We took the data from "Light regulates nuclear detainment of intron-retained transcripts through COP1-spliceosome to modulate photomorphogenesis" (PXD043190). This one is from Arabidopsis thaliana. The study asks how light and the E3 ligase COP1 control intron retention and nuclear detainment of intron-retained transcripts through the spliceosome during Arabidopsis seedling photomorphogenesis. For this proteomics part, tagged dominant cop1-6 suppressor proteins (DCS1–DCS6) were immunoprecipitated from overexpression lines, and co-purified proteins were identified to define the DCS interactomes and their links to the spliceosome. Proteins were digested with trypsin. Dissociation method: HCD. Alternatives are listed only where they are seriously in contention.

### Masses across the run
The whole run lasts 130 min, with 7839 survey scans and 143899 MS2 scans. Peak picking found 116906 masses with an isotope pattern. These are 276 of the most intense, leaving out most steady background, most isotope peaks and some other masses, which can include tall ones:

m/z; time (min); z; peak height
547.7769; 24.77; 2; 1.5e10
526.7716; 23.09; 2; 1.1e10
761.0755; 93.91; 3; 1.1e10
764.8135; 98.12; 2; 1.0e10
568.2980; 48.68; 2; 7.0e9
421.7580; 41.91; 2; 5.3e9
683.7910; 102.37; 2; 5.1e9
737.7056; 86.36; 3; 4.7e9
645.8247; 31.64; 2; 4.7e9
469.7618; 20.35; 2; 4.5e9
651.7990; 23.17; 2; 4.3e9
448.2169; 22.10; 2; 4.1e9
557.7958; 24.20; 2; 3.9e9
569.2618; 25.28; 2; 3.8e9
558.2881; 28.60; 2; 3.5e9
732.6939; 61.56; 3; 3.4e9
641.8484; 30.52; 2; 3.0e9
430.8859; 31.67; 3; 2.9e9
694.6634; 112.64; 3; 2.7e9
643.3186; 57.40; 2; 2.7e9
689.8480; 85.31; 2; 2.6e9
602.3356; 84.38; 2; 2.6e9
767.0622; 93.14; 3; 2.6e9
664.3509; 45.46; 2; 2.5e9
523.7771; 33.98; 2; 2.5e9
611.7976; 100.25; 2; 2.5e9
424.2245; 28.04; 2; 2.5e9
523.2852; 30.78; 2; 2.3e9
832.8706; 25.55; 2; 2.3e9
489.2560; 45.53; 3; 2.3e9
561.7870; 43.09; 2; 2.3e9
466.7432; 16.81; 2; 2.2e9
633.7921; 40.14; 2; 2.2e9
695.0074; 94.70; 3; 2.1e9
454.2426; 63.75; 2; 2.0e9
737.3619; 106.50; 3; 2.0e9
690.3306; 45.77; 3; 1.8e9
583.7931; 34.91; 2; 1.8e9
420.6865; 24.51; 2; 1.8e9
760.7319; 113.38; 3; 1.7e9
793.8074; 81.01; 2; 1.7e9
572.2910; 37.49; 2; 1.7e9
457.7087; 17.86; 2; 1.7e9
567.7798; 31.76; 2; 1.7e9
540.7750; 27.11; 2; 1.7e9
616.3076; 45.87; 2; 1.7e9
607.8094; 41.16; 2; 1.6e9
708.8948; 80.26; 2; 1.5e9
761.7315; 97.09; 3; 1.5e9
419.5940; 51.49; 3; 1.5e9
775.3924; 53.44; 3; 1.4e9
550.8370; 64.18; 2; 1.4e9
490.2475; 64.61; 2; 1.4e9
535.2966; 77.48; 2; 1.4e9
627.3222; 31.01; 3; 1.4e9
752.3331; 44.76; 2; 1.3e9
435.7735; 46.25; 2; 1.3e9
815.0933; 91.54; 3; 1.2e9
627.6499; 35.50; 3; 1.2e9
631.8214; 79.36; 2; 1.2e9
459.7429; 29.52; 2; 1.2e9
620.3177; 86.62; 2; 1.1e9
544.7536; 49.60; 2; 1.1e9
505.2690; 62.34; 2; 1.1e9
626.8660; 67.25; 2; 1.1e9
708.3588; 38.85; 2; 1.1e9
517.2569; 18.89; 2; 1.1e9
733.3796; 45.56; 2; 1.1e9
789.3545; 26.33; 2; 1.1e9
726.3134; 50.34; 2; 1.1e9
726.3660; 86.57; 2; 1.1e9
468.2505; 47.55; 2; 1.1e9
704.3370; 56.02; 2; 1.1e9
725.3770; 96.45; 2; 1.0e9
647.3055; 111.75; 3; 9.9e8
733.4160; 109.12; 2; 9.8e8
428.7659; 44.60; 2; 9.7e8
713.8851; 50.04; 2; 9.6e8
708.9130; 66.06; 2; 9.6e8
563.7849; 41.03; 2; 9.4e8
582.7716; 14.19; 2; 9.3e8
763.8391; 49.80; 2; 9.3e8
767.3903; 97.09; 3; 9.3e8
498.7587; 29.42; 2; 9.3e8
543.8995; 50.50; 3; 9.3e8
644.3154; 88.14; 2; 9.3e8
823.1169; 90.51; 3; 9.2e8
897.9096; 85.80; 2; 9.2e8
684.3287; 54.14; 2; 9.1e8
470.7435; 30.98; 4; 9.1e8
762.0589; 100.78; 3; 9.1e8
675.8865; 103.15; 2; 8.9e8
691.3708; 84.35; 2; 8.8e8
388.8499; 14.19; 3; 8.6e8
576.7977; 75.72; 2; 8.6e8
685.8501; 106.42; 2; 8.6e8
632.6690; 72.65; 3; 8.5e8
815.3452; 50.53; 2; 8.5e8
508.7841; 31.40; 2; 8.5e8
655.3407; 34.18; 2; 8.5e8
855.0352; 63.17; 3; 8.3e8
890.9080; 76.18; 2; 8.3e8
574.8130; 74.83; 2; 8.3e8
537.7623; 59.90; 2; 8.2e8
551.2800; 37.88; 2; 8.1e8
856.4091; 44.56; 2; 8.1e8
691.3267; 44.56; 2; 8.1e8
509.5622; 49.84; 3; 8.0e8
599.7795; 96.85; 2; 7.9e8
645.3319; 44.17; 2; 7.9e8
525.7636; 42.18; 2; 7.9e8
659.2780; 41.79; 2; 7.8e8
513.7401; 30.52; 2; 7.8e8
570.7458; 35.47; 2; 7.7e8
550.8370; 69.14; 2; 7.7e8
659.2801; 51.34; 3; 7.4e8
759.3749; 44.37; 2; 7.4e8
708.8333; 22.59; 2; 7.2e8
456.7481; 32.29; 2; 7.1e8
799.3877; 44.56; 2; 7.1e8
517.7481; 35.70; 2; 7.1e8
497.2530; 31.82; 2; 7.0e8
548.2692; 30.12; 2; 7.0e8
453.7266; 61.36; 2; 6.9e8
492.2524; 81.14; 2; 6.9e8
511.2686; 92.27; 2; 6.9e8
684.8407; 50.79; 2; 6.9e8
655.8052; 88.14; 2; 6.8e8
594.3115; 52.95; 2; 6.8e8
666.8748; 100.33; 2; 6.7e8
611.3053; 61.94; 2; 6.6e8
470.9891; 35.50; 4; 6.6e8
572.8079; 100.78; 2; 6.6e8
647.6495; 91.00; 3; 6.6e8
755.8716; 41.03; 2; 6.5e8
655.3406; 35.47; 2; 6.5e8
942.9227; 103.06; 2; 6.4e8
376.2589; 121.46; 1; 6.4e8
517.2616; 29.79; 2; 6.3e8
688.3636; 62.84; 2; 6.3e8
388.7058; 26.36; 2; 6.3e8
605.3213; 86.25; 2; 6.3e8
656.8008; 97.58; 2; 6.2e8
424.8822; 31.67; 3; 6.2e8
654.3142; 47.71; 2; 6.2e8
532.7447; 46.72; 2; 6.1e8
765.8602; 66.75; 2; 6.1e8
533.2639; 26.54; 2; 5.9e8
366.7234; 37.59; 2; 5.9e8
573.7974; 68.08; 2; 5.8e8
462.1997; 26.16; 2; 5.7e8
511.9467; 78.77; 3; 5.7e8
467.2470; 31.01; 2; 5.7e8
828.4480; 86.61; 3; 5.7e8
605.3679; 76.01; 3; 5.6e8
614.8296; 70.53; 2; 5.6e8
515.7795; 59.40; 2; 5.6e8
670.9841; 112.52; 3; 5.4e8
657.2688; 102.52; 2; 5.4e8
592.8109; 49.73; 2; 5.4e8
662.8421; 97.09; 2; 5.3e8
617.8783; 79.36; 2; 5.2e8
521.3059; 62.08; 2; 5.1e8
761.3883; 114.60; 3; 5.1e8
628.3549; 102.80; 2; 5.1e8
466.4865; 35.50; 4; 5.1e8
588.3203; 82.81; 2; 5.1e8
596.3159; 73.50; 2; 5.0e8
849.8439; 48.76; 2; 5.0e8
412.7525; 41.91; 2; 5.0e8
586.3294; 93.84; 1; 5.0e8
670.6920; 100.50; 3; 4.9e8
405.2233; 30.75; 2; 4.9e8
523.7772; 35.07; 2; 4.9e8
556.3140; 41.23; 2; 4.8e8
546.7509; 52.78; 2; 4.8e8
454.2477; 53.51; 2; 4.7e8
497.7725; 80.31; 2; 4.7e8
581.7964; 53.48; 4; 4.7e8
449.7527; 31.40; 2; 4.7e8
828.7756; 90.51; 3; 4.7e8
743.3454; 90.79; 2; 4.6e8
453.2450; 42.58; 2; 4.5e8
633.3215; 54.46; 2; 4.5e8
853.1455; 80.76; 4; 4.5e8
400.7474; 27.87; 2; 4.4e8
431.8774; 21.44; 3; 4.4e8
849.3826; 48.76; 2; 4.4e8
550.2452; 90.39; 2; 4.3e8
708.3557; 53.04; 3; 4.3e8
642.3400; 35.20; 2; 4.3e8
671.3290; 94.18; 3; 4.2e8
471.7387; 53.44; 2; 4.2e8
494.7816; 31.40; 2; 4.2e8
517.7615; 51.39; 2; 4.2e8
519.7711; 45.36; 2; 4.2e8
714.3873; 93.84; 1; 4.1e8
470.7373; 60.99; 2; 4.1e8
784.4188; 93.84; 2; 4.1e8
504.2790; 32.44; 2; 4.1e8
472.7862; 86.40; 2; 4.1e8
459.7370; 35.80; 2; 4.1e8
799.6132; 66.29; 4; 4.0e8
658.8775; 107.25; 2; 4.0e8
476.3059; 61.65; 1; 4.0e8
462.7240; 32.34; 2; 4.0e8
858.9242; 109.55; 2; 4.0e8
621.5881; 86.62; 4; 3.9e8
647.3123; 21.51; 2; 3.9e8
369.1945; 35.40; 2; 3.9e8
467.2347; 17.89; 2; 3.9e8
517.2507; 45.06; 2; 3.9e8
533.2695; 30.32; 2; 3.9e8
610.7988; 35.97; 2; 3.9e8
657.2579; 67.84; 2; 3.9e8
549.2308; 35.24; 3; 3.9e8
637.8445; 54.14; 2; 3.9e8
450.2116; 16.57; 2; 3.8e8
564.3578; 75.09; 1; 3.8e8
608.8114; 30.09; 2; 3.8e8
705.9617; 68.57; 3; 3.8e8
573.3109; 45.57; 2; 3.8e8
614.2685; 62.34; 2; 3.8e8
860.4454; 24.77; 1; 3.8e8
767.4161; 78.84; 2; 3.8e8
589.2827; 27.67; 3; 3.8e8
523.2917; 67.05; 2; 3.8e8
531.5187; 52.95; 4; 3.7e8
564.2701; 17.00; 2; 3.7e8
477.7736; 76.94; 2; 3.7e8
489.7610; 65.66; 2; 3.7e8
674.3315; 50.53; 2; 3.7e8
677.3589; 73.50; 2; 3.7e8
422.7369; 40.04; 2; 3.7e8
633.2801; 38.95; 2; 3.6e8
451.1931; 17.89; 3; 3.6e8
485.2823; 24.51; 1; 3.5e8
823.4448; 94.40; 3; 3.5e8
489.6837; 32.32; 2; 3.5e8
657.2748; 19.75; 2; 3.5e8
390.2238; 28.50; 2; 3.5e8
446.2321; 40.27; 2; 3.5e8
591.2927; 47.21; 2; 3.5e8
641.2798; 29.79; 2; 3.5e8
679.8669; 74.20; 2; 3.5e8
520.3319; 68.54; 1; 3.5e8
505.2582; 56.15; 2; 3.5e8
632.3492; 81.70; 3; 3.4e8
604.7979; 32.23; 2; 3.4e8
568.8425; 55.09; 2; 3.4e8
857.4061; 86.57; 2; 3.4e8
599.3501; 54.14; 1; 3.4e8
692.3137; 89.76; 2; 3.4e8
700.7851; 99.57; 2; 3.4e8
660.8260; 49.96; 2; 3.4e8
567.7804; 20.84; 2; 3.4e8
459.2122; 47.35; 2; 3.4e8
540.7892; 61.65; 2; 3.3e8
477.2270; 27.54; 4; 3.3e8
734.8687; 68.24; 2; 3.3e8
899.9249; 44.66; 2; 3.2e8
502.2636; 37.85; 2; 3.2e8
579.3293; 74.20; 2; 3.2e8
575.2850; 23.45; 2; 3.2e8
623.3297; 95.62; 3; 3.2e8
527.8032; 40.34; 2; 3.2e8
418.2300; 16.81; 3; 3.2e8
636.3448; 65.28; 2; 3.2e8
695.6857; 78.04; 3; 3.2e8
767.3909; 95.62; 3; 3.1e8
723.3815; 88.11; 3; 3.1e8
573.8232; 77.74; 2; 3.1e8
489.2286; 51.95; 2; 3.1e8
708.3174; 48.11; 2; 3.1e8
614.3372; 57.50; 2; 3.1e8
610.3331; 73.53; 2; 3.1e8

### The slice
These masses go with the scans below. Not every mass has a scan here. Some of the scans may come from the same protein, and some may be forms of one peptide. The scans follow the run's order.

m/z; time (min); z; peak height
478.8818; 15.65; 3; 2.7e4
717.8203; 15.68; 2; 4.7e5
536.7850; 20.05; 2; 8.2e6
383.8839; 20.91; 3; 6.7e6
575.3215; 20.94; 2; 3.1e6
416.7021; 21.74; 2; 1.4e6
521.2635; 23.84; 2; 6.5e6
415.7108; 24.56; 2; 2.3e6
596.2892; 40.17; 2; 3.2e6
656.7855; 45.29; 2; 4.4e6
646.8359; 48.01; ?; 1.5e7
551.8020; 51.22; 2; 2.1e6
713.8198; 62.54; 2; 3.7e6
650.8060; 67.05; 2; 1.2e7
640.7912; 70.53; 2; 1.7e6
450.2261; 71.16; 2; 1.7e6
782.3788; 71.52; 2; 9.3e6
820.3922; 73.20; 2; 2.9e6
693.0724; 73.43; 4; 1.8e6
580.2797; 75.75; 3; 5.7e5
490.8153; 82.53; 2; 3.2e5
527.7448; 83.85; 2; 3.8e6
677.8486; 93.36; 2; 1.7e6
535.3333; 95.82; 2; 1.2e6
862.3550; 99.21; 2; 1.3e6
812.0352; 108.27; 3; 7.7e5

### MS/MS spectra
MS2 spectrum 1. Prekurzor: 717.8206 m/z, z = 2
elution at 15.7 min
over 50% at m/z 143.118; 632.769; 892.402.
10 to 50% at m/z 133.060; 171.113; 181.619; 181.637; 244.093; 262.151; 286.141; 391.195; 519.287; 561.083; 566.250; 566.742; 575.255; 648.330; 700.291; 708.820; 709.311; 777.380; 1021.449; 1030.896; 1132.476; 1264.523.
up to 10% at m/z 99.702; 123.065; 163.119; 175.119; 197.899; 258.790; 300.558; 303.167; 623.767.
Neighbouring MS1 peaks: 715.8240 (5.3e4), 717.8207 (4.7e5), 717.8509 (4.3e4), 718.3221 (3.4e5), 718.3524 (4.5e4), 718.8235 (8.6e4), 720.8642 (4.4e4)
What it could be:
1) GIDQEDEEKESR 0.99
Protein: Thylakoid membrane protein TERC, chloroplastic (TERC, F4JZG9)
Fragment annotation: 175.12 = y1, 262.15 = y2, 391.20 = y3, 519.29 = y4, 648.33 = y5, 777.38 = y6, 892.40 = y7, 1021.45 = y8, 575.26 = y9++, 1264.52 = y10, 632.77 = y10++, 171.11 = b2, 286.14 = b3, 1132.48 = y9-NH3, 566.25 = y9-H2O++, 566.74 = y9-NH3++, 623.77 = y10-H2O++, 143.12 = a2, 708.82 = p-H2O++, 709.31 = p-NH3++, 244.09 = internal-DQ

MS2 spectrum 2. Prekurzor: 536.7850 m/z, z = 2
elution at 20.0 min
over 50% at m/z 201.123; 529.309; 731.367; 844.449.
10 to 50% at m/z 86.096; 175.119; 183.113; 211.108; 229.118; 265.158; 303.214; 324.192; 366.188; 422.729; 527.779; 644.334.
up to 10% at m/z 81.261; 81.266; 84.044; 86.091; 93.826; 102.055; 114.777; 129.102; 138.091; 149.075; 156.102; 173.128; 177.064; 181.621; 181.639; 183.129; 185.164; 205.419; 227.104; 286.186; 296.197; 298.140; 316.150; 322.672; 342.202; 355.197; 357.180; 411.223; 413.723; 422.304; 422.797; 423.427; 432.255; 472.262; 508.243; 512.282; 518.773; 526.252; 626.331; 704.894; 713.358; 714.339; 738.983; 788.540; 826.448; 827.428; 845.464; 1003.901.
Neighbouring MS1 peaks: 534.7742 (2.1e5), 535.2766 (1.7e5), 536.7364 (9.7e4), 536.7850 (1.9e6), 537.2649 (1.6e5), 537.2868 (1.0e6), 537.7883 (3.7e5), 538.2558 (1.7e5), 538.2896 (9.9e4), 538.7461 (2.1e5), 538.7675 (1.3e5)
What it could be:
1) EVLSDPEKR 0.99
Protein: Chaperone protein dnaJ 3 (ATJ3, Q94AW8) (or a close relative)
Fragment annotation: 175.12 = y1, 303.21 = y2, 432.26 = y3, 529.31 = y4, 265.16 = y4++, 644.33 = y5, 322.67 = y5++, 731.37 = y6, 366.19 = y6++, 844.45 = y7, 422.73 = y7++, 472.26 = y8++, 229.12 = b2, 342.20 = b3, 286.19 = y2-NH3, 512.28 = y4-NH3, 626.33 = y5-H2O, 713.36 = y6-H2O, 714.34 = y6-NH3, 357.18 = y6-H2O++, 826.45 = y7-H2O, 827.43 = y7-NH3, 413.72 = y7-H2O++, 211.11 = b2-H2O, 324.19 = b3-H2O, 411.22 = b4-H2O, 526.25 = b5-H2O, 102.06 = a1, 201.12 = a2, 527.78 = p-H2O++, 227.10 = internal-PE, 298.14 = internal-LSD-H2O, 316.15 = internal-LSD, 355.20 = internal-PEK, 84.04 = immonium E-H2O, 86.10 = immonium L/I

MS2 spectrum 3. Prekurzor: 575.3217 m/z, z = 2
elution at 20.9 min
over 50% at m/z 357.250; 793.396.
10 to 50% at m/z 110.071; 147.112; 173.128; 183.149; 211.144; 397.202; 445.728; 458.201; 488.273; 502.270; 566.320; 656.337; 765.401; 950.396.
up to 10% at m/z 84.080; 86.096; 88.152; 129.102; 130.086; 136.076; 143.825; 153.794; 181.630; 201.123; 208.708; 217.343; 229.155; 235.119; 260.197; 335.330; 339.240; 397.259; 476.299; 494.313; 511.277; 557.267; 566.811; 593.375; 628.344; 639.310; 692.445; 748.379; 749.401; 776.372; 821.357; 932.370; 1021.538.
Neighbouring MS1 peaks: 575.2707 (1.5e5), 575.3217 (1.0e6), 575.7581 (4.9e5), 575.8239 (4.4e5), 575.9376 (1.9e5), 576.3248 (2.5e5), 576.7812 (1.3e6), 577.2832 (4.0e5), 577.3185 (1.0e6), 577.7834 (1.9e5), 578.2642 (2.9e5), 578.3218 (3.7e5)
What it could be:
1) RGEDVVHPLK 0.99
Protein: Chaperone protein dnaJ 3 (ATJ3, Q94AW8) (or a close relative)
Fragment annotation: 147.11 = y1, 260.20 = y2, 357.25 = y3, 494.31 = y4, 593.38 = y5, 692.45 = y6, 458.20 = b4, 557.27 = b5, 656.34 = b6, 793.40 = b7, 397.20 = b7++, 445.73 = b8++, 502.27 = b9++, 129.10 = y1-H2O, 130.09 = y1-NH3, 339.24 = y3-H2O, 476.30 = y4-H2O, 639.31 = b6-NH3, 776.37 = b7-NH3, 628.34 = a6, 765.40 = a7, 566.32 = p-H2O++, 566.81 = p-NH3++, 183.15 = internal-PL-CO, 211.14 = internal-PL, 235.12 = internal-HP, 84.08 = immonium K-NH3, 86.10 = immonium L/I, 110.07 = immonium H

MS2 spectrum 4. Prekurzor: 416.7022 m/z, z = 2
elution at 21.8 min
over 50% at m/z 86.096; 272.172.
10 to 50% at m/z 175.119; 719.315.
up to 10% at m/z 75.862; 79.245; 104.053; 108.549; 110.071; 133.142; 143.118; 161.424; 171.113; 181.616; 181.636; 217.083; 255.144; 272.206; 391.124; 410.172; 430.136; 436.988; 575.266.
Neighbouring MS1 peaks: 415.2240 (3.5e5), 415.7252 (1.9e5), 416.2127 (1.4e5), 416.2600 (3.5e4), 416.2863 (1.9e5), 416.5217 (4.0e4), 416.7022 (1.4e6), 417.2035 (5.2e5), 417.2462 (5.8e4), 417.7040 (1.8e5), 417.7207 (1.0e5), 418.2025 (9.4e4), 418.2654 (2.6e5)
What it could be:
1) IGSGMDPR 0.99
Protein: Stearoyl-[acyl-carrier-protein] 9-desaturase 7, chloroplastic (FAB2, O22832)
Fragment annotation: 175.12 = y1, 272.17 = y2, 575.27 = y5, 719.32 = y7, 171.11 = b2, 255.14 = y2-NH3, 143.12 = a2, 86.10 = immonium L/I, 104.05 = immonium M

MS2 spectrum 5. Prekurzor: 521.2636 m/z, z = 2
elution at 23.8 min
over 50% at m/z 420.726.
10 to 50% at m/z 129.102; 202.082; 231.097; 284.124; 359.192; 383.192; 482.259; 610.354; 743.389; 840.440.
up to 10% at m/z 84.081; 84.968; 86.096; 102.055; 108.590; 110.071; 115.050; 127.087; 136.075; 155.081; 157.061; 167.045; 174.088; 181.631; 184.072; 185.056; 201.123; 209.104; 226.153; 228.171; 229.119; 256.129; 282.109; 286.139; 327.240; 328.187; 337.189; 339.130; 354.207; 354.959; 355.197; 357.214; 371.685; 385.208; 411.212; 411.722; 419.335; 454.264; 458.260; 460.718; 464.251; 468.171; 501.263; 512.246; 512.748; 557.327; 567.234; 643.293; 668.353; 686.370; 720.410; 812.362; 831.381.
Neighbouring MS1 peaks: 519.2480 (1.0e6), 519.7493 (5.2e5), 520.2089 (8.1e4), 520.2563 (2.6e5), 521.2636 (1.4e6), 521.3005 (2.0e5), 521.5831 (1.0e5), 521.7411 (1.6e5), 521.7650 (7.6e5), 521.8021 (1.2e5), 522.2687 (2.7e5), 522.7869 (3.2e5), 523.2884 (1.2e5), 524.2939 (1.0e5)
What it could be:
1) SNPGEVVKPD 0.98
Protein: Chaperone protein dnaJ 3 (ATJ3, Q94AW8)
Fragment annotation: 231.10 = y2, 359.19 = y3, 458.26 = y4, 557.33 = y5, 686.37 = y6, 743.39 = y7, 840.44 = y8, 420.73 = y8++, 202.08 = b2, 668.35 = y6-H2O, 411.72 = y8-H2O++, 184.07 = b2-H2O, 185.06 = b2-NH3, 282.11 = b3-NH3, 339.13 = b4-NH3, 468.17 = b5-NH3, 567.23 = b6-NH3, 174.09 = a2, 512.75 = p-NH3++, 127.09 = internal-PG-CO, 155.08 = internal-PG, 201.12 = internal-EV-CO, 226.15 = internal-KP, 228.17 = internal-VK, 229.12 = internal-EV, 284.12 = internal-PGE, 286.14 = internal-GEV, 327.24 = internal-VVK, 328.19 = internal-EVV, 383.19 = internal-PGEV, 385.21 = internal-GEVV, 482.26 = internal-PGEVV, 610.35 = internal-PGEVVK, 84.08 = immonium K-NH3, 102.06 = immonium E

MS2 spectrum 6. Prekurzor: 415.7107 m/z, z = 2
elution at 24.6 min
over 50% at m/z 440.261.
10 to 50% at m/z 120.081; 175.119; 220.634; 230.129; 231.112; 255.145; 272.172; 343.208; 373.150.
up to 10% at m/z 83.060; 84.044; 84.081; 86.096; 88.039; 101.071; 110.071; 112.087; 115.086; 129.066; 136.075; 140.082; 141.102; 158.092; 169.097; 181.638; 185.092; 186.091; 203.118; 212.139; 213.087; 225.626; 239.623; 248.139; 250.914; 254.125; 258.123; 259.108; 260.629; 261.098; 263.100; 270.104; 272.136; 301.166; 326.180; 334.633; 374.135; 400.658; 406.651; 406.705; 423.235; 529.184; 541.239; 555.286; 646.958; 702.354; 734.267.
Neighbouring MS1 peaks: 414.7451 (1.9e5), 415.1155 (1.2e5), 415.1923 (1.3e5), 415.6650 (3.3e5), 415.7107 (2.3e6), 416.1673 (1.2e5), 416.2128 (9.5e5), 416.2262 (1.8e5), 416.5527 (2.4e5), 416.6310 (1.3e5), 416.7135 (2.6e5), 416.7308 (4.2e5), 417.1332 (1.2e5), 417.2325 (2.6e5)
What it could be:
1) QFDPAPR 0.99
Protein: Serine/threonine-protein phosphatase PP2A-1 catalytic subunit (PP2A1, Q07099) (or a close relative)
Fragment annotation: 175.12 = y1, 272.17 = y2, 343.21 = y3, 440.26 = y4, 220.63 = y4++, 555.29 = y5, 702.35 = y6, 158.09 = y1-NH3, 255.15 = y2-NH3, 326.18 = y3-NH3, 423.24 = y4-NH3, 258.12 = b2-H2O, 259.11 = b2-NH3, 373.15 = b3-H2O, 374.14 = b3-NH3, 541.24 = b5-H2O, 101.07 = a1, 248.14 = a2, 406.71 = p-H2O++, 141.10 = internal-PA-CO, 169.10 = internal-PA, 185.09 = internal-DP-CO, 213.09 = internal-DP, 263.10 = internal-FD, 84.04 = immonium Q-NH3, 88.04 = immonium D, 112.09 = immonium R-NH3, 120.08 = immonium F

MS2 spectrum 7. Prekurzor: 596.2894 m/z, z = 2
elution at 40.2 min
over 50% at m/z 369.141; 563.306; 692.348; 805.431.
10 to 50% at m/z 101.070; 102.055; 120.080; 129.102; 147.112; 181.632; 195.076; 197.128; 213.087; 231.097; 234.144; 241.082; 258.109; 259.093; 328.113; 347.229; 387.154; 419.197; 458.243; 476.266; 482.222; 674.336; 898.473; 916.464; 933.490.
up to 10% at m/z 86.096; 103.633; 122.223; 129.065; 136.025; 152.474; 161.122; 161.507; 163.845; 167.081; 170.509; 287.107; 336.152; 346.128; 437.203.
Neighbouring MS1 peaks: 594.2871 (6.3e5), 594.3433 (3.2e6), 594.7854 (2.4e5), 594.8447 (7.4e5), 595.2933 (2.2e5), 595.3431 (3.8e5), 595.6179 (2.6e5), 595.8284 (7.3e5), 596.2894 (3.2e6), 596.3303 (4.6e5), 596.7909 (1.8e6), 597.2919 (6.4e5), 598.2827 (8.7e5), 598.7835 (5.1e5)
What it could be:
1) EEQLESELSK 0.85
2) EEQLESEISK 0.10
Protein: Methionine aminopeptidase 2B (MAP2B, Q56Y85)
Fragment annotation (top candidate): 147.11 = y1, 234.14 = y2, 347.23 = y3, 476.27 = y4, 563.31 = y5, 692.35 = y6, 805.43 = y7, 933.49 = y8, 259.09 = b2, 387.15 = b3, 129.10 = y1-H2O, 674.34 = y6-H2O, 916.46 = y8-NH3, 458.24 = y8-H2O++, 241.08 = b2-H2O, 369.14 = b3-H2O, 482.22 = b4-H2O, 102.06 = a1, 231.10 = a2, 258.11 = internal-EQ, 86.10 = immonium L/I, 101.07 = immonium Q

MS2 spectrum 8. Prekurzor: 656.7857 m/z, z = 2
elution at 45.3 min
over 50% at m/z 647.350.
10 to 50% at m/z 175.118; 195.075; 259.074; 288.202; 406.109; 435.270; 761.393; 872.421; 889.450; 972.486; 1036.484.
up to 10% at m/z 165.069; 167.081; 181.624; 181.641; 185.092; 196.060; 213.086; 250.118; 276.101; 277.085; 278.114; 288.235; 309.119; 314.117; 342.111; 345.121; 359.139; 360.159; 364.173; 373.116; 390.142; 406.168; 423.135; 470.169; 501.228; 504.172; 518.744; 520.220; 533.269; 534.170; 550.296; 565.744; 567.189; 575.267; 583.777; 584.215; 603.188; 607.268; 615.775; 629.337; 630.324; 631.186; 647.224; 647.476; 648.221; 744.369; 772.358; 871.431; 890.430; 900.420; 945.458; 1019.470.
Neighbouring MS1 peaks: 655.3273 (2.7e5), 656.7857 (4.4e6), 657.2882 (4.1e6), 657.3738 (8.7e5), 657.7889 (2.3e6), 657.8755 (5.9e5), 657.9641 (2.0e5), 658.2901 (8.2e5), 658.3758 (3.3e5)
What it could be:
1) EM[Oxidation]M[Oxidation]QNPDFLR 0.99
Protein: Ubiquitin domain-containing protein DSK2a (DSK2A, Q9SII9) (or a close relative)
Fragment annotation: 175.12 = y1, 288.20 = y2, 435.27 = y3, 550.30 = y4, 647.35 = y5, 761.39 = y6, 889.45 = y7, 1036.48 = y8, 518.74 = y8++, 277.09 = b2, 533.27 = y4-NH3, 629.34 = y5-H2O, 630.32 = y5-NH3, 744.37 = y6-NH3, 872.42 = y7-NH3, 972.49 = y8-CH4SO, 213.09 = b2-CH4SO, 259.07 = b2-H2O, 406.11 = b3-H2O, 534.17 = b4-H2O, 276.10 = internal-M[Oxidation]Q, 390.14 = internal-M[Oxidation]QN, 423.14 = internal-M[Oxidation]M[Oxidation]Q

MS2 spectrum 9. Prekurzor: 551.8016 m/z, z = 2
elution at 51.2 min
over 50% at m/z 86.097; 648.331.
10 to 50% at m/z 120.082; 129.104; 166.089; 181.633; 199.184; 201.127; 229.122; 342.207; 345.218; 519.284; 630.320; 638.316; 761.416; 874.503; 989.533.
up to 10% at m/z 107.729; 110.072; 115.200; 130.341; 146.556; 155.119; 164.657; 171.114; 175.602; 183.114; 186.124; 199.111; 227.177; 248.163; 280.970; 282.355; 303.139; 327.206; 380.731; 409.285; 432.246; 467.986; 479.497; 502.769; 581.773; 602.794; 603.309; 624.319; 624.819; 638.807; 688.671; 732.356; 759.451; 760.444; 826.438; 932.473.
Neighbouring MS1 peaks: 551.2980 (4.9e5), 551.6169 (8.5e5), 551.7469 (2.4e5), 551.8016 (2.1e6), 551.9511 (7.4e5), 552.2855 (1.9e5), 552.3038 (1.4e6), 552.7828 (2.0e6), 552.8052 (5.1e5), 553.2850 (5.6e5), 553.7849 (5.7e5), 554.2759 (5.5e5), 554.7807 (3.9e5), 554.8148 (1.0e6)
What it could be:
1) IDLIESSPTK 0.99
Protein: DNA-directed RNA polymerases II, IV and V subunit 3 (NRPB3, Q39211) (or a close relative)
Fragment annotation: 248.16 = y2, 345.22 = y3, 519.28 = y5, 648.33 = y6, 761.42 = y7, 874.50 = y8, 989.53 = y9, 229.12 = b2, 342.21 = b3, 129.10 = y1-H2O, 327.21 = y3-H2O, 630.32 = y6-H2O, 201.13 = a2, 171.11 = internal-PT-CO, 199.11 = internal-PT, 199.18 = internal-LI-CO, 227.18 = internal-LI, 86.10 = immonium L/I

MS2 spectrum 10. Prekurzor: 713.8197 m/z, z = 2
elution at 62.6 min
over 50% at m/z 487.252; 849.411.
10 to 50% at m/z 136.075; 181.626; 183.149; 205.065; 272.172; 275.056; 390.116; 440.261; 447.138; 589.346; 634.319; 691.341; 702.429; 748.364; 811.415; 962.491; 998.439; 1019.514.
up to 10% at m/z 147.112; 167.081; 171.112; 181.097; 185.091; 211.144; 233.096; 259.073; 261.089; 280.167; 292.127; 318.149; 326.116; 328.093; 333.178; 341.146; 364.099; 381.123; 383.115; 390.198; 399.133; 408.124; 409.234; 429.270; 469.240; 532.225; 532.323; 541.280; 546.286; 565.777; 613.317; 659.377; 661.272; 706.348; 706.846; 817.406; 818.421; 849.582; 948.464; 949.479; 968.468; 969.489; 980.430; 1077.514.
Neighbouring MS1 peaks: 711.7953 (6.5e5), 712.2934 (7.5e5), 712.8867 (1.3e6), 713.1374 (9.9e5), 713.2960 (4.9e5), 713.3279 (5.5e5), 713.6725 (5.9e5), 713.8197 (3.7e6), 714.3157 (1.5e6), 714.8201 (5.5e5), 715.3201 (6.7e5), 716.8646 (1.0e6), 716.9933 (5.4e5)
What it could be:
1) EMM[Oxidation]GLTGGFPGGEK 0.90
2) EM[Oxidation]MGLTGGFPGGEK 0.10
Protein: NAD(P)H-quinone oxidoreductase subunit S, chloroplastic (ndhS, Q9T0A4)
Fragment annotation (top candidate): 147.11 = y1, 333.18 = y3, 390.20 = y4, 487.25 = y5, 634.32 = y6, 691.34 = y7, 748.36 = y8, 849.41 = y9, 962.49 = y10, 1019.51 = y11, 261.09 = b2, 408.12 = b3, 469.24 = y5-H2O, 390.12 = b3-H2O, 447.14 = b4-H2O, 661.27 = b6-H2O, 233.10 = a2, 171.11 = internal-GL, 205.07 = internal-M[Oxidation]G, 318.15 = internal-M[Oxidation]GL, 341.15 = internal-PGGE

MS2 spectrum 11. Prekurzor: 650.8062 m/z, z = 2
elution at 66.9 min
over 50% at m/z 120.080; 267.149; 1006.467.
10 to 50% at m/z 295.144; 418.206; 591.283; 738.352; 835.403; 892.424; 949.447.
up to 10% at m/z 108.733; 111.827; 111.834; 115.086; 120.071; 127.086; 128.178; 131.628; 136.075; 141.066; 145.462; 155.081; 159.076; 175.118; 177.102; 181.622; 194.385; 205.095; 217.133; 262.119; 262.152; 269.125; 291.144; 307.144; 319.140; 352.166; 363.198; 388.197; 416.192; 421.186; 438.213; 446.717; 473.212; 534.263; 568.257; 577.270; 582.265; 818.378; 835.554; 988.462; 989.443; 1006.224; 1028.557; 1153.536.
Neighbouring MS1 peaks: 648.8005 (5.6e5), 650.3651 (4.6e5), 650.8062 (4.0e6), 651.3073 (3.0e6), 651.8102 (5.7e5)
What it could be:
1) FFGGGPFGGNTSR 0.99
Protein: Chaperone protein dnaJ 3 (ATJ3, Q94AW8)
Fragment annotation: 175.12 = y1, 262.15 = y2, 363.20 = y3, 534.26 = y5, 591.28 = y6, 738.35 = y7, 835.40 = y8, 418.21 = y8++, 892.42 = y9, 446.72 = y9++, 949.45 = y10, 1006.47 = y11, 1153.54 = y12, 577.27 = y12++, 295.14 = b2, 352.17 = b3, 818.38 = y8-NH3, 988.46 = y11-H2O, 989.44 = y11-NH3, 267.15 = a2, 127.09 = internal-GP-CO, 155.08 = internal-GP, 177.10 = internal-FG-CO, 205.10 = internal-FG, 262.12 = internal-FGG, 269.13 = internal-GGGP, 319.14 = internal-FGGG, 473.21 = internal-PFGGN, 120.08 = immonium F

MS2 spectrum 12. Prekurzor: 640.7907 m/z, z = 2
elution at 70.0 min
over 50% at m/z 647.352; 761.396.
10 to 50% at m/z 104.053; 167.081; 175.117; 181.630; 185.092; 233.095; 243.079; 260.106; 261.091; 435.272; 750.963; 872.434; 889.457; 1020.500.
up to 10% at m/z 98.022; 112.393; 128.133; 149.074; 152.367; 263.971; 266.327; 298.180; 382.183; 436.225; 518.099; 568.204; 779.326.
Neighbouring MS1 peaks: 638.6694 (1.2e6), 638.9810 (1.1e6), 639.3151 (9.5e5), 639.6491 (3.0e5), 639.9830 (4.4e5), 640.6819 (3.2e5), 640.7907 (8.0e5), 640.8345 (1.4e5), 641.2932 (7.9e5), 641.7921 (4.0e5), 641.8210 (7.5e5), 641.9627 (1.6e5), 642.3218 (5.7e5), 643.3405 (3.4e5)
Against scan 8, the neutral mass is about 31.99 Da lighter. Recurring here: scan 8's y1, y3, y5, y6 and y7.
What it could be:
1) EMMQNPDFLR 0.99
Protein: Ubiquitin domain-containing protein DSK2a (DSK2A, Q9SII9) (or a close relative)
Fragment annotation: 175.12 = y1, 435.27 = y3, 647.35 = y5, 761.40 = y6, 889.46 = y7, 1020.50 = y8, 261.09 = b2, 872.43 = y7-NH3, 436.23 = y7-H2O++, 243.08 = b2-H2O, 233.10 = a2, 260.11 = internal-MQ, 104.05 = immonium M

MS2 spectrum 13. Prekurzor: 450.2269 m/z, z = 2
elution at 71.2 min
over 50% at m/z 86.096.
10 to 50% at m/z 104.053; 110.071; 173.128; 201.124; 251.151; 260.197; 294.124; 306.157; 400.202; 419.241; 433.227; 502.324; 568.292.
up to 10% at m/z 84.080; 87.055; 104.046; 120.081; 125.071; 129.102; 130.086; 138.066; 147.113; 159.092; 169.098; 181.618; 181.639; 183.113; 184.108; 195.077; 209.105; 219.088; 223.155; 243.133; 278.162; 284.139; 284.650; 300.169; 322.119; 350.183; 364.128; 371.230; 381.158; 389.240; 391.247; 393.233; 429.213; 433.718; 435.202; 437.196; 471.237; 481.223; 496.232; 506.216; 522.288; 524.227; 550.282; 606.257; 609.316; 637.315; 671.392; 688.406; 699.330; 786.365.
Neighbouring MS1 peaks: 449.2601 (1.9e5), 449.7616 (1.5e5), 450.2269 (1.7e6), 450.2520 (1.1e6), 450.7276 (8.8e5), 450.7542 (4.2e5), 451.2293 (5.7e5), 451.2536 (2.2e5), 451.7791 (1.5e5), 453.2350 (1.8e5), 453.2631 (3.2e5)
What it could be:
1) ISMPAHLM 0.99
Protein: Stearoyl-[acyl-carrier-protein] 9-desaturase 7, chloroplastic (FAB2, O22832) (or a close relative)
Fragment annotation: 400.20 = y3, 471.24 = y4, 568.29 = y5, 284.65 = y5++, 699.33 = y6, 786.37 = y7, 201.12 = b2, 429.21 = b4, 637.32 = b6, 183.11 = b2-H2O, 173.13 = a2, 609.32 = a6, 169.10 = internal-PA, 209.11 = internal-AH, 223.16 = internal-HL-CO, 251.15 = internal-HL, 306.16 = internal-PAH, 419.24 = internal-PAHL, 437.20 = internal-MPAH, 86.10 = immonium L/I, 104.05 = immonium M, 110.07 = immonium H

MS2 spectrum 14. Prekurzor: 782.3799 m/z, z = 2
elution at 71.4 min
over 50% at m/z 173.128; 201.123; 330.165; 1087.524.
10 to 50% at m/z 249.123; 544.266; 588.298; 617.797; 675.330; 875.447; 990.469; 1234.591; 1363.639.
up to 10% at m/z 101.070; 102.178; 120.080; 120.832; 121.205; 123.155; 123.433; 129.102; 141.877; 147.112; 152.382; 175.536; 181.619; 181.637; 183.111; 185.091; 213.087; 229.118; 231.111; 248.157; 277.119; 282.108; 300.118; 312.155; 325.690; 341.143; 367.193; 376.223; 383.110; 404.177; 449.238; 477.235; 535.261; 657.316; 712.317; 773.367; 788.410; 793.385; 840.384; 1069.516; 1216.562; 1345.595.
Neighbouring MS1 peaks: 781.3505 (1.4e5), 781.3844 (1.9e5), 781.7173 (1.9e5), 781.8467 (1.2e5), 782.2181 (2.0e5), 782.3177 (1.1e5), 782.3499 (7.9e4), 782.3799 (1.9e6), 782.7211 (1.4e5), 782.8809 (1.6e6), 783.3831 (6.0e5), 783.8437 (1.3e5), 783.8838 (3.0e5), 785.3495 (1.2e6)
What it could be:
1) TVEFPDSLSPDQTK 0.99
Protein: Chaperone protein dnaJ 3 (ATJ3, Q94AW8)
Fragment annotation: 147.11 = y1, 248.16 = y2, 376.22 = y3, 588.30 = y5, 675.33 = y6, 788.41 = y7, 875.45 = y8, 990.47 = y9, 1087.52 = y10, 544.27 = y10++, 1234.59 = y11, 617.80 = y11++, 1363.64 = y12, 201.12 = b2, 330.17 = b3, 477.24 = b4, 129.10 = y1-H2O, 657.32 = y6-H2O, 1069.52 = y10-H2O, 535.26 = y10-H2O++, 183.11 = b2-H2O, 312.16 = b3-H2O, 173.13 = a2, 449.24 = a4, 773.37 = p-H2O++, 185.09 = internal-SP, 213.09 = internal-PD, 229.12 = internal-VE, 249.12 = internal-EF-CO, 277.12 = internal-EF, 282.11 = internal-PDS-H2O, 300.12 = internal-PDS, 341.14 = internal-PDQ, 101.07 = immonium Q, 120.08 = immonium F

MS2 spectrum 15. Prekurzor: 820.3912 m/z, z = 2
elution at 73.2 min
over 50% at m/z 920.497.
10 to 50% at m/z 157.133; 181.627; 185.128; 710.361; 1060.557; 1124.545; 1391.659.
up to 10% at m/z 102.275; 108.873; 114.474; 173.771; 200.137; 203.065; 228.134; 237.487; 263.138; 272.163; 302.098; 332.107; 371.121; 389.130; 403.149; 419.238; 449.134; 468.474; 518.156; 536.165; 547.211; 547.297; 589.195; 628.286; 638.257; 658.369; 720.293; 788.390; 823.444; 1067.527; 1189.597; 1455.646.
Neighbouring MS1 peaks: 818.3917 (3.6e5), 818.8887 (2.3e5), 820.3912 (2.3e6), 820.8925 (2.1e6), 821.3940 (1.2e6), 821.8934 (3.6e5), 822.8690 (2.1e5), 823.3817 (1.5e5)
What it could be:
1) AISDEGM[Oxidation]PIYQRPF 0.99
Protein: Chaperone protein dnaJ 3 (ATJ3, Q94AW8) (or a close relative)
Fragment annotation: 263.14 = y2, 419.24 = y3, 547.30 = y4, 710.36 = y5, 823.44 = y6, 920.50 = y7, 1067.53 = y8, 1124.55 = y9, 1455.65 = y12, 185.13 = b2, 272.16 = b3, 720.29 = b7, 1060.56 = y9-CH4SO, 1189.60 = y10-CH4SO, 1391.66 = y12-CH4SO, 157.13 = a2, 788.39 = p-CH4SO++, 203.07 = internal-SD, 302.10 = internal-DEG, 332.11 = internal-SDE, 389.13 = internal-SDEG, 449.13 = internal-DEGM[Oxidation], 658.37 = internal-PIYQR

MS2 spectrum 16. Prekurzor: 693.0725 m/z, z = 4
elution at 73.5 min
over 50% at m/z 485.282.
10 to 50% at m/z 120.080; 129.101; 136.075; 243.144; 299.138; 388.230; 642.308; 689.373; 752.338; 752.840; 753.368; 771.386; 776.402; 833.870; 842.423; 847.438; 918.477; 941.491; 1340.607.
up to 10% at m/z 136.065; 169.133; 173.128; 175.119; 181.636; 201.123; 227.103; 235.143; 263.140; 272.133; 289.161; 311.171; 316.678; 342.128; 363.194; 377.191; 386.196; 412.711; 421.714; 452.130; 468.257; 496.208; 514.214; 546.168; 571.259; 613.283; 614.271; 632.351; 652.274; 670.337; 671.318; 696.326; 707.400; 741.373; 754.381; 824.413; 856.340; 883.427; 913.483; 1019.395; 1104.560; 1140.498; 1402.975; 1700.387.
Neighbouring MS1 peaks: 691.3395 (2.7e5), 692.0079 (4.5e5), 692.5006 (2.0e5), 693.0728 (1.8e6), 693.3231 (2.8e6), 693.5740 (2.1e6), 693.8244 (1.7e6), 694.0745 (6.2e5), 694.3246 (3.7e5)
What it could be: no peptide assigned

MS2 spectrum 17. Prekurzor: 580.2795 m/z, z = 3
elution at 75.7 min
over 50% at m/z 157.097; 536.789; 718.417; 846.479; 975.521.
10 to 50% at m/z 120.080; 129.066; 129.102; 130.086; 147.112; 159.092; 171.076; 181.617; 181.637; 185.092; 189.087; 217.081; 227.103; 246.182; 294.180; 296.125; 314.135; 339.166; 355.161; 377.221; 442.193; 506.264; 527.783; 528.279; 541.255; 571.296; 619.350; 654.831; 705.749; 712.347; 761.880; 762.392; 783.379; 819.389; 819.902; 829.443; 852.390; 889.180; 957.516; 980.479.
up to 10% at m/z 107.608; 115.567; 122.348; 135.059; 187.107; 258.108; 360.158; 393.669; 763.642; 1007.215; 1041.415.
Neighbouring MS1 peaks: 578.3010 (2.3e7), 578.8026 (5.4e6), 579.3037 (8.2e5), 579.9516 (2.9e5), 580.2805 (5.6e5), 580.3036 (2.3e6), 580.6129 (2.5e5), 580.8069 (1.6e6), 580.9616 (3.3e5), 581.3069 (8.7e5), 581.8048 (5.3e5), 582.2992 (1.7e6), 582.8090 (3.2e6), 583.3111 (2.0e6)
What it could be:
1) TDVDSQLKEENWFK 0.99
Protein: Proteasome activator subunit 4 (PA200, F4JC97)
Fragment annotation: 147.11 = y1, 294.18 = y2, 852.39 = y6, 980.48 = y7, 654.83 = y10++, 712.35 = y11++, 761.88 = y12++, 819.39 = y13++, 217.08 = b2, 129.10 = y1-H2O, 130.09 = y1-NH3, 189.09 = a2, 120.08 = immonium F, 159.09 = immonium W

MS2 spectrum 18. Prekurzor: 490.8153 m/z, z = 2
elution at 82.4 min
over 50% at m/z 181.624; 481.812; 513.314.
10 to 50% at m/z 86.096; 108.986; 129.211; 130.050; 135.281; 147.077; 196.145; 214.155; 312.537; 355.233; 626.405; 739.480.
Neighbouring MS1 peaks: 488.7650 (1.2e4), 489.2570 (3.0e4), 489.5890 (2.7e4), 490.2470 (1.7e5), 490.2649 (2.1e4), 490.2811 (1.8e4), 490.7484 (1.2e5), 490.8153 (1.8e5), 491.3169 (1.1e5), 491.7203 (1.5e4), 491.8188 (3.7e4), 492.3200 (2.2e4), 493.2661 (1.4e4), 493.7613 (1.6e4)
What it could be:
1) QLLLPQLR 0.90
Protein: DNAJ heat shock N-terminal domain-containing protein (At1g18700, A0A1P8AM23)
Fragment annotation: 513.31 = y4, 626.41 = y5, 739.48 = y6, 355.23 = b3, 214.16 = a2, 481.81 = p-H2O++, 86.10 = immonium L/I

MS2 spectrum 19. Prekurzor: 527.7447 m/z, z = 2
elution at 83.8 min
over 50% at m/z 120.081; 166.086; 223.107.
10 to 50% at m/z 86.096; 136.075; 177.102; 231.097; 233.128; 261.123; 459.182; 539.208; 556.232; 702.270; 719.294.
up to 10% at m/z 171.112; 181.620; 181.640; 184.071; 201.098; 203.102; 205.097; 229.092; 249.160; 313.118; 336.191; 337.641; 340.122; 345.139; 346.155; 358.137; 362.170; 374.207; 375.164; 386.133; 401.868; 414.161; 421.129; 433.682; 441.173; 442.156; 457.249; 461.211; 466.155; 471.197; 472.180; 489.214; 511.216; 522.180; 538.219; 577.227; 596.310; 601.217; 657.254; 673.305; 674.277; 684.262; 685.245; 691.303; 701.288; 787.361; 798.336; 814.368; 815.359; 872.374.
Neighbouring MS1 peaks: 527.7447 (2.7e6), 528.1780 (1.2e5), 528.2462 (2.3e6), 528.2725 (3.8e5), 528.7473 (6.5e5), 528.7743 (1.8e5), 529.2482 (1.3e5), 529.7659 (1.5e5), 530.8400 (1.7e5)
What it could be:
1) TENNPYLGF 0.99
Protein: Stearoyl-[acyl-carrier-protein] 9-desaturase 7, chloroplastic (FAB2, O22832) (or a close relative)
Fragment annotation: 166.09 = y1, 223.11 = y2, 336.19 = y3, 596.31 = y5, 231.10 = b2, 345.14 = b3, 459.18 = b4, 556.23 = b5, 719.29 = b6, 205.10 = y2-H2O, 441.17 = b4-H2O, 442.16 = b4-NH3, 538.22 = b5-H2O, 539.21 = b5-NH3, 701.29 = b6-H2O, 702.27 = b6-NH3, 814.37 = b7-H2O, 815.36 = b7-NH3, 872.37 = b8-NH3, 203.10 = a2, 691.30 = a6, 171.11 = internal-LG, 201.10 = internal-NN-CO, 229.09 = internal-NN, 233.13 = internal-PY-CO, 261.12 = internal-PY, 340.12 = internal-ENN-H2O, 358.14 = internal-ENN, 374.21 = internal-PYL, 375.16 = internal-NPY, 86.10 = immonium L/I, 120.08 = immonium F, 136.08 = immonium Y

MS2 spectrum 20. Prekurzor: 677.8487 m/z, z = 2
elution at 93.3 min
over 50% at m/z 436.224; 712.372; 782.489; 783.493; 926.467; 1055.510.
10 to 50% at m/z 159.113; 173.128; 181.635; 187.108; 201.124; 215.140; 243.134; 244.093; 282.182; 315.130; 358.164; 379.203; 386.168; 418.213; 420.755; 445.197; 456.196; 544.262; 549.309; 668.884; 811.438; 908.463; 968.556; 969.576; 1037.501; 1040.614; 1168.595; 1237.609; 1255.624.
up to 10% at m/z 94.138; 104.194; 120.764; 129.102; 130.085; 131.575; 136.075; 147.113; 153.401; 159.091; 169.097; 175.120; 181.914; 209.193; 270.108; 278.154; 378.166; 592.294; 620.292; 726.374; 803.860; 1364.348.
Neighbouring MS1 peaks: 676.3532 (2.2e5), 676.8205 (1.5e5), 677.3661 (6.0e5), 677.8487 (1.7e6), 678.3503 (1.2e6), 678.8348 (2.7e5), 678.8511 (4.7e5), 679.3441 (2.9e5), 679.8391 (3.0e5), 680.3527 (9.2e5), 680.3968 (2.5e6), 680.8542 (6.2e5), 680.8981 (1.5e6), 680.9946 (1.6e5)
What it could be:
1) VSLEDVYLGTMK 0.99
Protein: Chaperone protein dnaJ 3 (ATJ3, Q94AW8)
Fragment annotation: 147.11 = y1, 278.15 = y2, 379.20 = y3, 436.22 = y4, 549.31 = y5, 712.37 = y6, 811.44 = y7, 926.47 = y8, 1055.51 = y9, 1168.60 = y10, 1255.62 = y11, 187.11 = b2, 544.26 = b5, 129.10 = y1-H2O, 130.09 = y1-NH3, 418.21 = y4-H2O, 908.46 = y8-H2O, 1037.50 = y9-H2O, 1237.61 = y11-H2O, 169.10 = b2-H2O, 282.18 = b3-H2O, 159.11 = a2, 173.13 = internal-SL-CO, 201.12 = internal-SL, 215.14 = internal-LE-CO, 243.13 = internal-LE, 358.16 = internal-LED, 378.17 = internal-DVY, 445.20 = internal-SLED, 136.08 = immonium Y

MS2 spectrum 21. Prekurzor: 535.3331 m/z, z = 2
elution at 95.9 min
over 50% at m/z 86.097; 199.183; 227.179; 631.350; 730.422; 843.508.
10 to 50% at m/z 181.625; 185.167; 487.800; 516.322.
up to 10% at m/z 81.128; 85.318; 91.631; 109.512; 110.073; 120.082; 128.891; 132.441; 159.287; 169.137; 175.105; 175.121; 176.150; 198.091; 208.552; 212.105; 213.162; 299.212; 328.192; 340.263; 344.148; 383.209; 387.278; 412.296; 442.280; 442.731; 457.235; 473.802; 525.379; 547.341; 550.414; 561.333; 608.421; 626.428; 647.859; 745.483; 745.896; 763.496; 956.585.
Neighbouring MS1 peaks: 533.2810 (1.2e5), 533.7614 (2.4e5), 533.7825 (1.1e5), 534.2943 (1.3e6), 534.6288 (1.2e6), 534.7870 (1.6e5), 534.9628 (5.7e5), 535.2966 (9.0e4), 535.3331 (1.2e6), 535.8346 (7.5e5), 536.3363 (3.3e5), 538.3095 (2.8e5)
What it could be:
1) ILIVRYHR 0.80
Protein: DNAJ heat shock N-terminal domain-containing protein (At1g18700, A0A1P8AM23), if the peptide is right
Fragment annotation: 175.12 = y1, 631.35 = y4, 730.42 = y5, 843.51 = y6, 956.59 = y7, 227.18 = b2, 340.26 = b3, 457.24 = y3-H2O, 199.18 = a2, 185.17 = internal-IV-CO, 213.16 = internal-IV, 86.10 = immonium L/I, 110.07 = immonium H

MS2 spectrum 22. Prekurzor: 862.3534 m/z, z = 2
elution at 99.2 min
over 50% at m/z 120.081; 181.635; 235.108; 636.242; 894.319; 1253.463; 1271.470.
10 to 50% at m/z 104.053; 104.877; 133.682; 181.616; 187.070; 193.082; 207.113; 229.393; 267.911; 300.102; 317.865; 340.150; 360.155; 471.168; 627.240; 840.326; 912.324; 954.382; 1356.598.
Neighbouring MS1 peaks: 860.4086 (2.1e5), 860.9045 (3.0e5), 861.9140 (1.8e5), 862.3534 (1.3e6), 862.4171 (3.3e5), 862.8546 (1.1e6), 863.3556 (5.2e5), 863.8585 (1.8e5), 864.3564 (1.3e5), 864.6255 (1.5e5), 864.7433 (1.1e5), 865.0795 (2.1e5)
What it could be:
1) EGMGGGGGGHDPFDIFSS 0.90
Protein: Chaperone protein dnaJ 3 (ATJ3, Q94AW8) (or a close relative)
Fragment annotation: 193.08 = y2, 340.15 = y3, 187.07 = b2, 912.32 = b11, 1271.47 = b14, 636.24 = b14++, 300.10 = b3-H2O, 471.17 = b6-H2O, 894.32 = b11-H2O, 1253.46 = b14-H2O, 627.24 = b14-H2O++, 207.11 = internal-FS-CO, 235.11 = internal-FS, 360.16 = internal-DPF, 104.05 = immonium M, 120.08 = immonium F

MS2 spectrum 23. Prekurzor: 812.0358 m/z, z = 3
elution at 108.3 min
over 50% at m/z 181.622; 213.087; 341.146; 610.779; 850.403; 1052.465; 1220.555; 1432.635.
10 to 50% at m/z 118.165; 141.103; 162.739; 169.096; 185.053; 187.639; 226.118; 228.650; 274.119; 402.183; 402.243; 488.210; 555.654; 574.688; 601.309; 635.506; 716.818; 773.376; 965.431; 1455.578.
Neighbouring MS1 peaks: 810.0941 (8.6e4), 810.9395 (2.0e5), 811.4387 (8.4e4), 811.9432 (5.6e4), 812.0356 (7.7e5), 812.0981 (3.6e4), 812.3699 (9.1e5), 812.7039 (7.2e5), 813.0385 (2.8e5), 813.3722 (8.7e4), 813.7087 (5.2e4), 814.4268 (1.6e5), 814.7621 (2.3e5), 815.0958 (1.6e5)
What it could be:
1) SWQPQDFLPDPASDGFEDQVR 0.90
Protein: Stearoyl-[acyl-carrier-protein] 9-desaturase 7, chloroplastic (FAB2, O22832)
Fragment annotation: 402.24 = y3, 850.40 = y7, 965.43 = y8, 1052.47 = y9, 1220.56 = y11, 610.78 = y11++, 1432.64 = y13, 716.82 = y13++, 274.12 = b2, 402.18 = b3, 141.10 = internal-PA-CO, 169.10 = internal-PA, 213.09 = internal-PD, 226.12 = internal-QP, 341.15 = internal-PQD, 488.21 = internal-PQDF

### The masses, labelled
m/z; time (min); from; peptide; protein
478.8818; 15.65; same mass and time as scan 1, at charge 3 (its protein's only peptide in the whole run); GIDQEDEEKESR; TERC (rests on one peptide)
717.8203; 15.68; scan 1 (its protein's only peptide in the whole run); GIDQEDEEKESR; TERC (rests on one peptide)
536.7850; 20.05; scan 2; EVLSDPEKR; ATJ3 (or a close relative)
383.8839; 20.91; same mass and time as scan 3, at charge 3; RGEDVVHPLK; ATJ3 (or a close relative)
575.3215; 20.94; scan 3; RGEDVVHPLK; ATJ3 (or a close relative)
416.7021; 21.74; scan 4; IGSGMDPR; FAB2
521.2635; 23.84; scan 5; SNPGEVVKPD; ATJ3
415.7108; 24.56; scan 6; QFDPAPR; PP2A1 (or a close relative)
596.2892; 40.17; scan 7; EEQLESELSK; MAP2B
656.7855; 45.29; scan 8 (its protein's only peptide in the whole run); EM[Oxidation]M[Oxidation]QNPDFLR; DSK2A (or a close relative) (rests on one peptide)
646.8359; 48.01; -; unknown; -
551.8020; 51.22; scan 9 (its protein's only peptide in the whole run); IDLIESSPTK; NRPB3 (or a close relative) (rests on one peptide)
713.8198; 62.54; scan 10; EMM[Oxidation]GLTGGFPGGEK (site uncertain); ndhS
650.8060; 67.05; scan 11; FFGGGPFGGNTSR; ATJ3
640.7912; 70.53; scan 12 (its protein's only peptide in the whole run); EMMQNPDFLR; DSK2A (or a close relative) (rests on one peptide)
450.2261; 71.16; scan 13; ISMPAHLM; FAB2 (or a close relative)
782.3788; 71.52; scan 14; TVEFPDSLSPDQTK; ATJ3
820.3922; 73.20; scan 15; AISDEGM[Oxidation]PIYQRPF; ATJ3 (or a close relative)
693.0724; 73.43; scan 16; unknown; -
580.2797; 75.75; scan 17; TDVDSQLKEENWFK; PA200
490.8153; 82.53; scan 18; QLLLPQLR; DNAJ heat shock N-terminal domain-containing protein (A0A1P8AM23)
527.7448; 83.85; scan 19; TENNPYLGF; FAB2 (or a close relative)
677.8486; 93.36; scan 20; VSLEDVYLGTMK; ATJ3
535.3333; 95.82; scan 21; ILIVRYHR (uncertain); DNAJ heat shock N-terminal domain-containing protein (A0A1P8AM23), if the peptide is right
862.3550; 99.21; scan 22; EGMGGGGGGHDPFDIFSS; ATJ3 (or a close relative)
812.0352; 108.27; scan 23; SWQPQDFLPDPASDGFEDQVR; FAB2

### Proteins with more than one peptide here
- Scans 2, 3, 5, 11, 14, 15, 20 and 22: 8 peptides of Chaperone protein dnaJ 3 (ATJ3, Q94AW8). These scans cover residues 60-68, 81-111, 117-138, 303-312, 316-329 and 339-352 of its 420 residues. 4 of the peptides could also come from a close relative.
- Scans 4, 13, 19 and 23: 4 peptides of Stearoyl-[acyl-carrier-protein] 9-desaturase 7, chloroplastic (FAB2, O22832). These scans cover residues 99-119, 211-227 and 301-308 of its 401 residues. 2 of the peptides could also come from a close relative.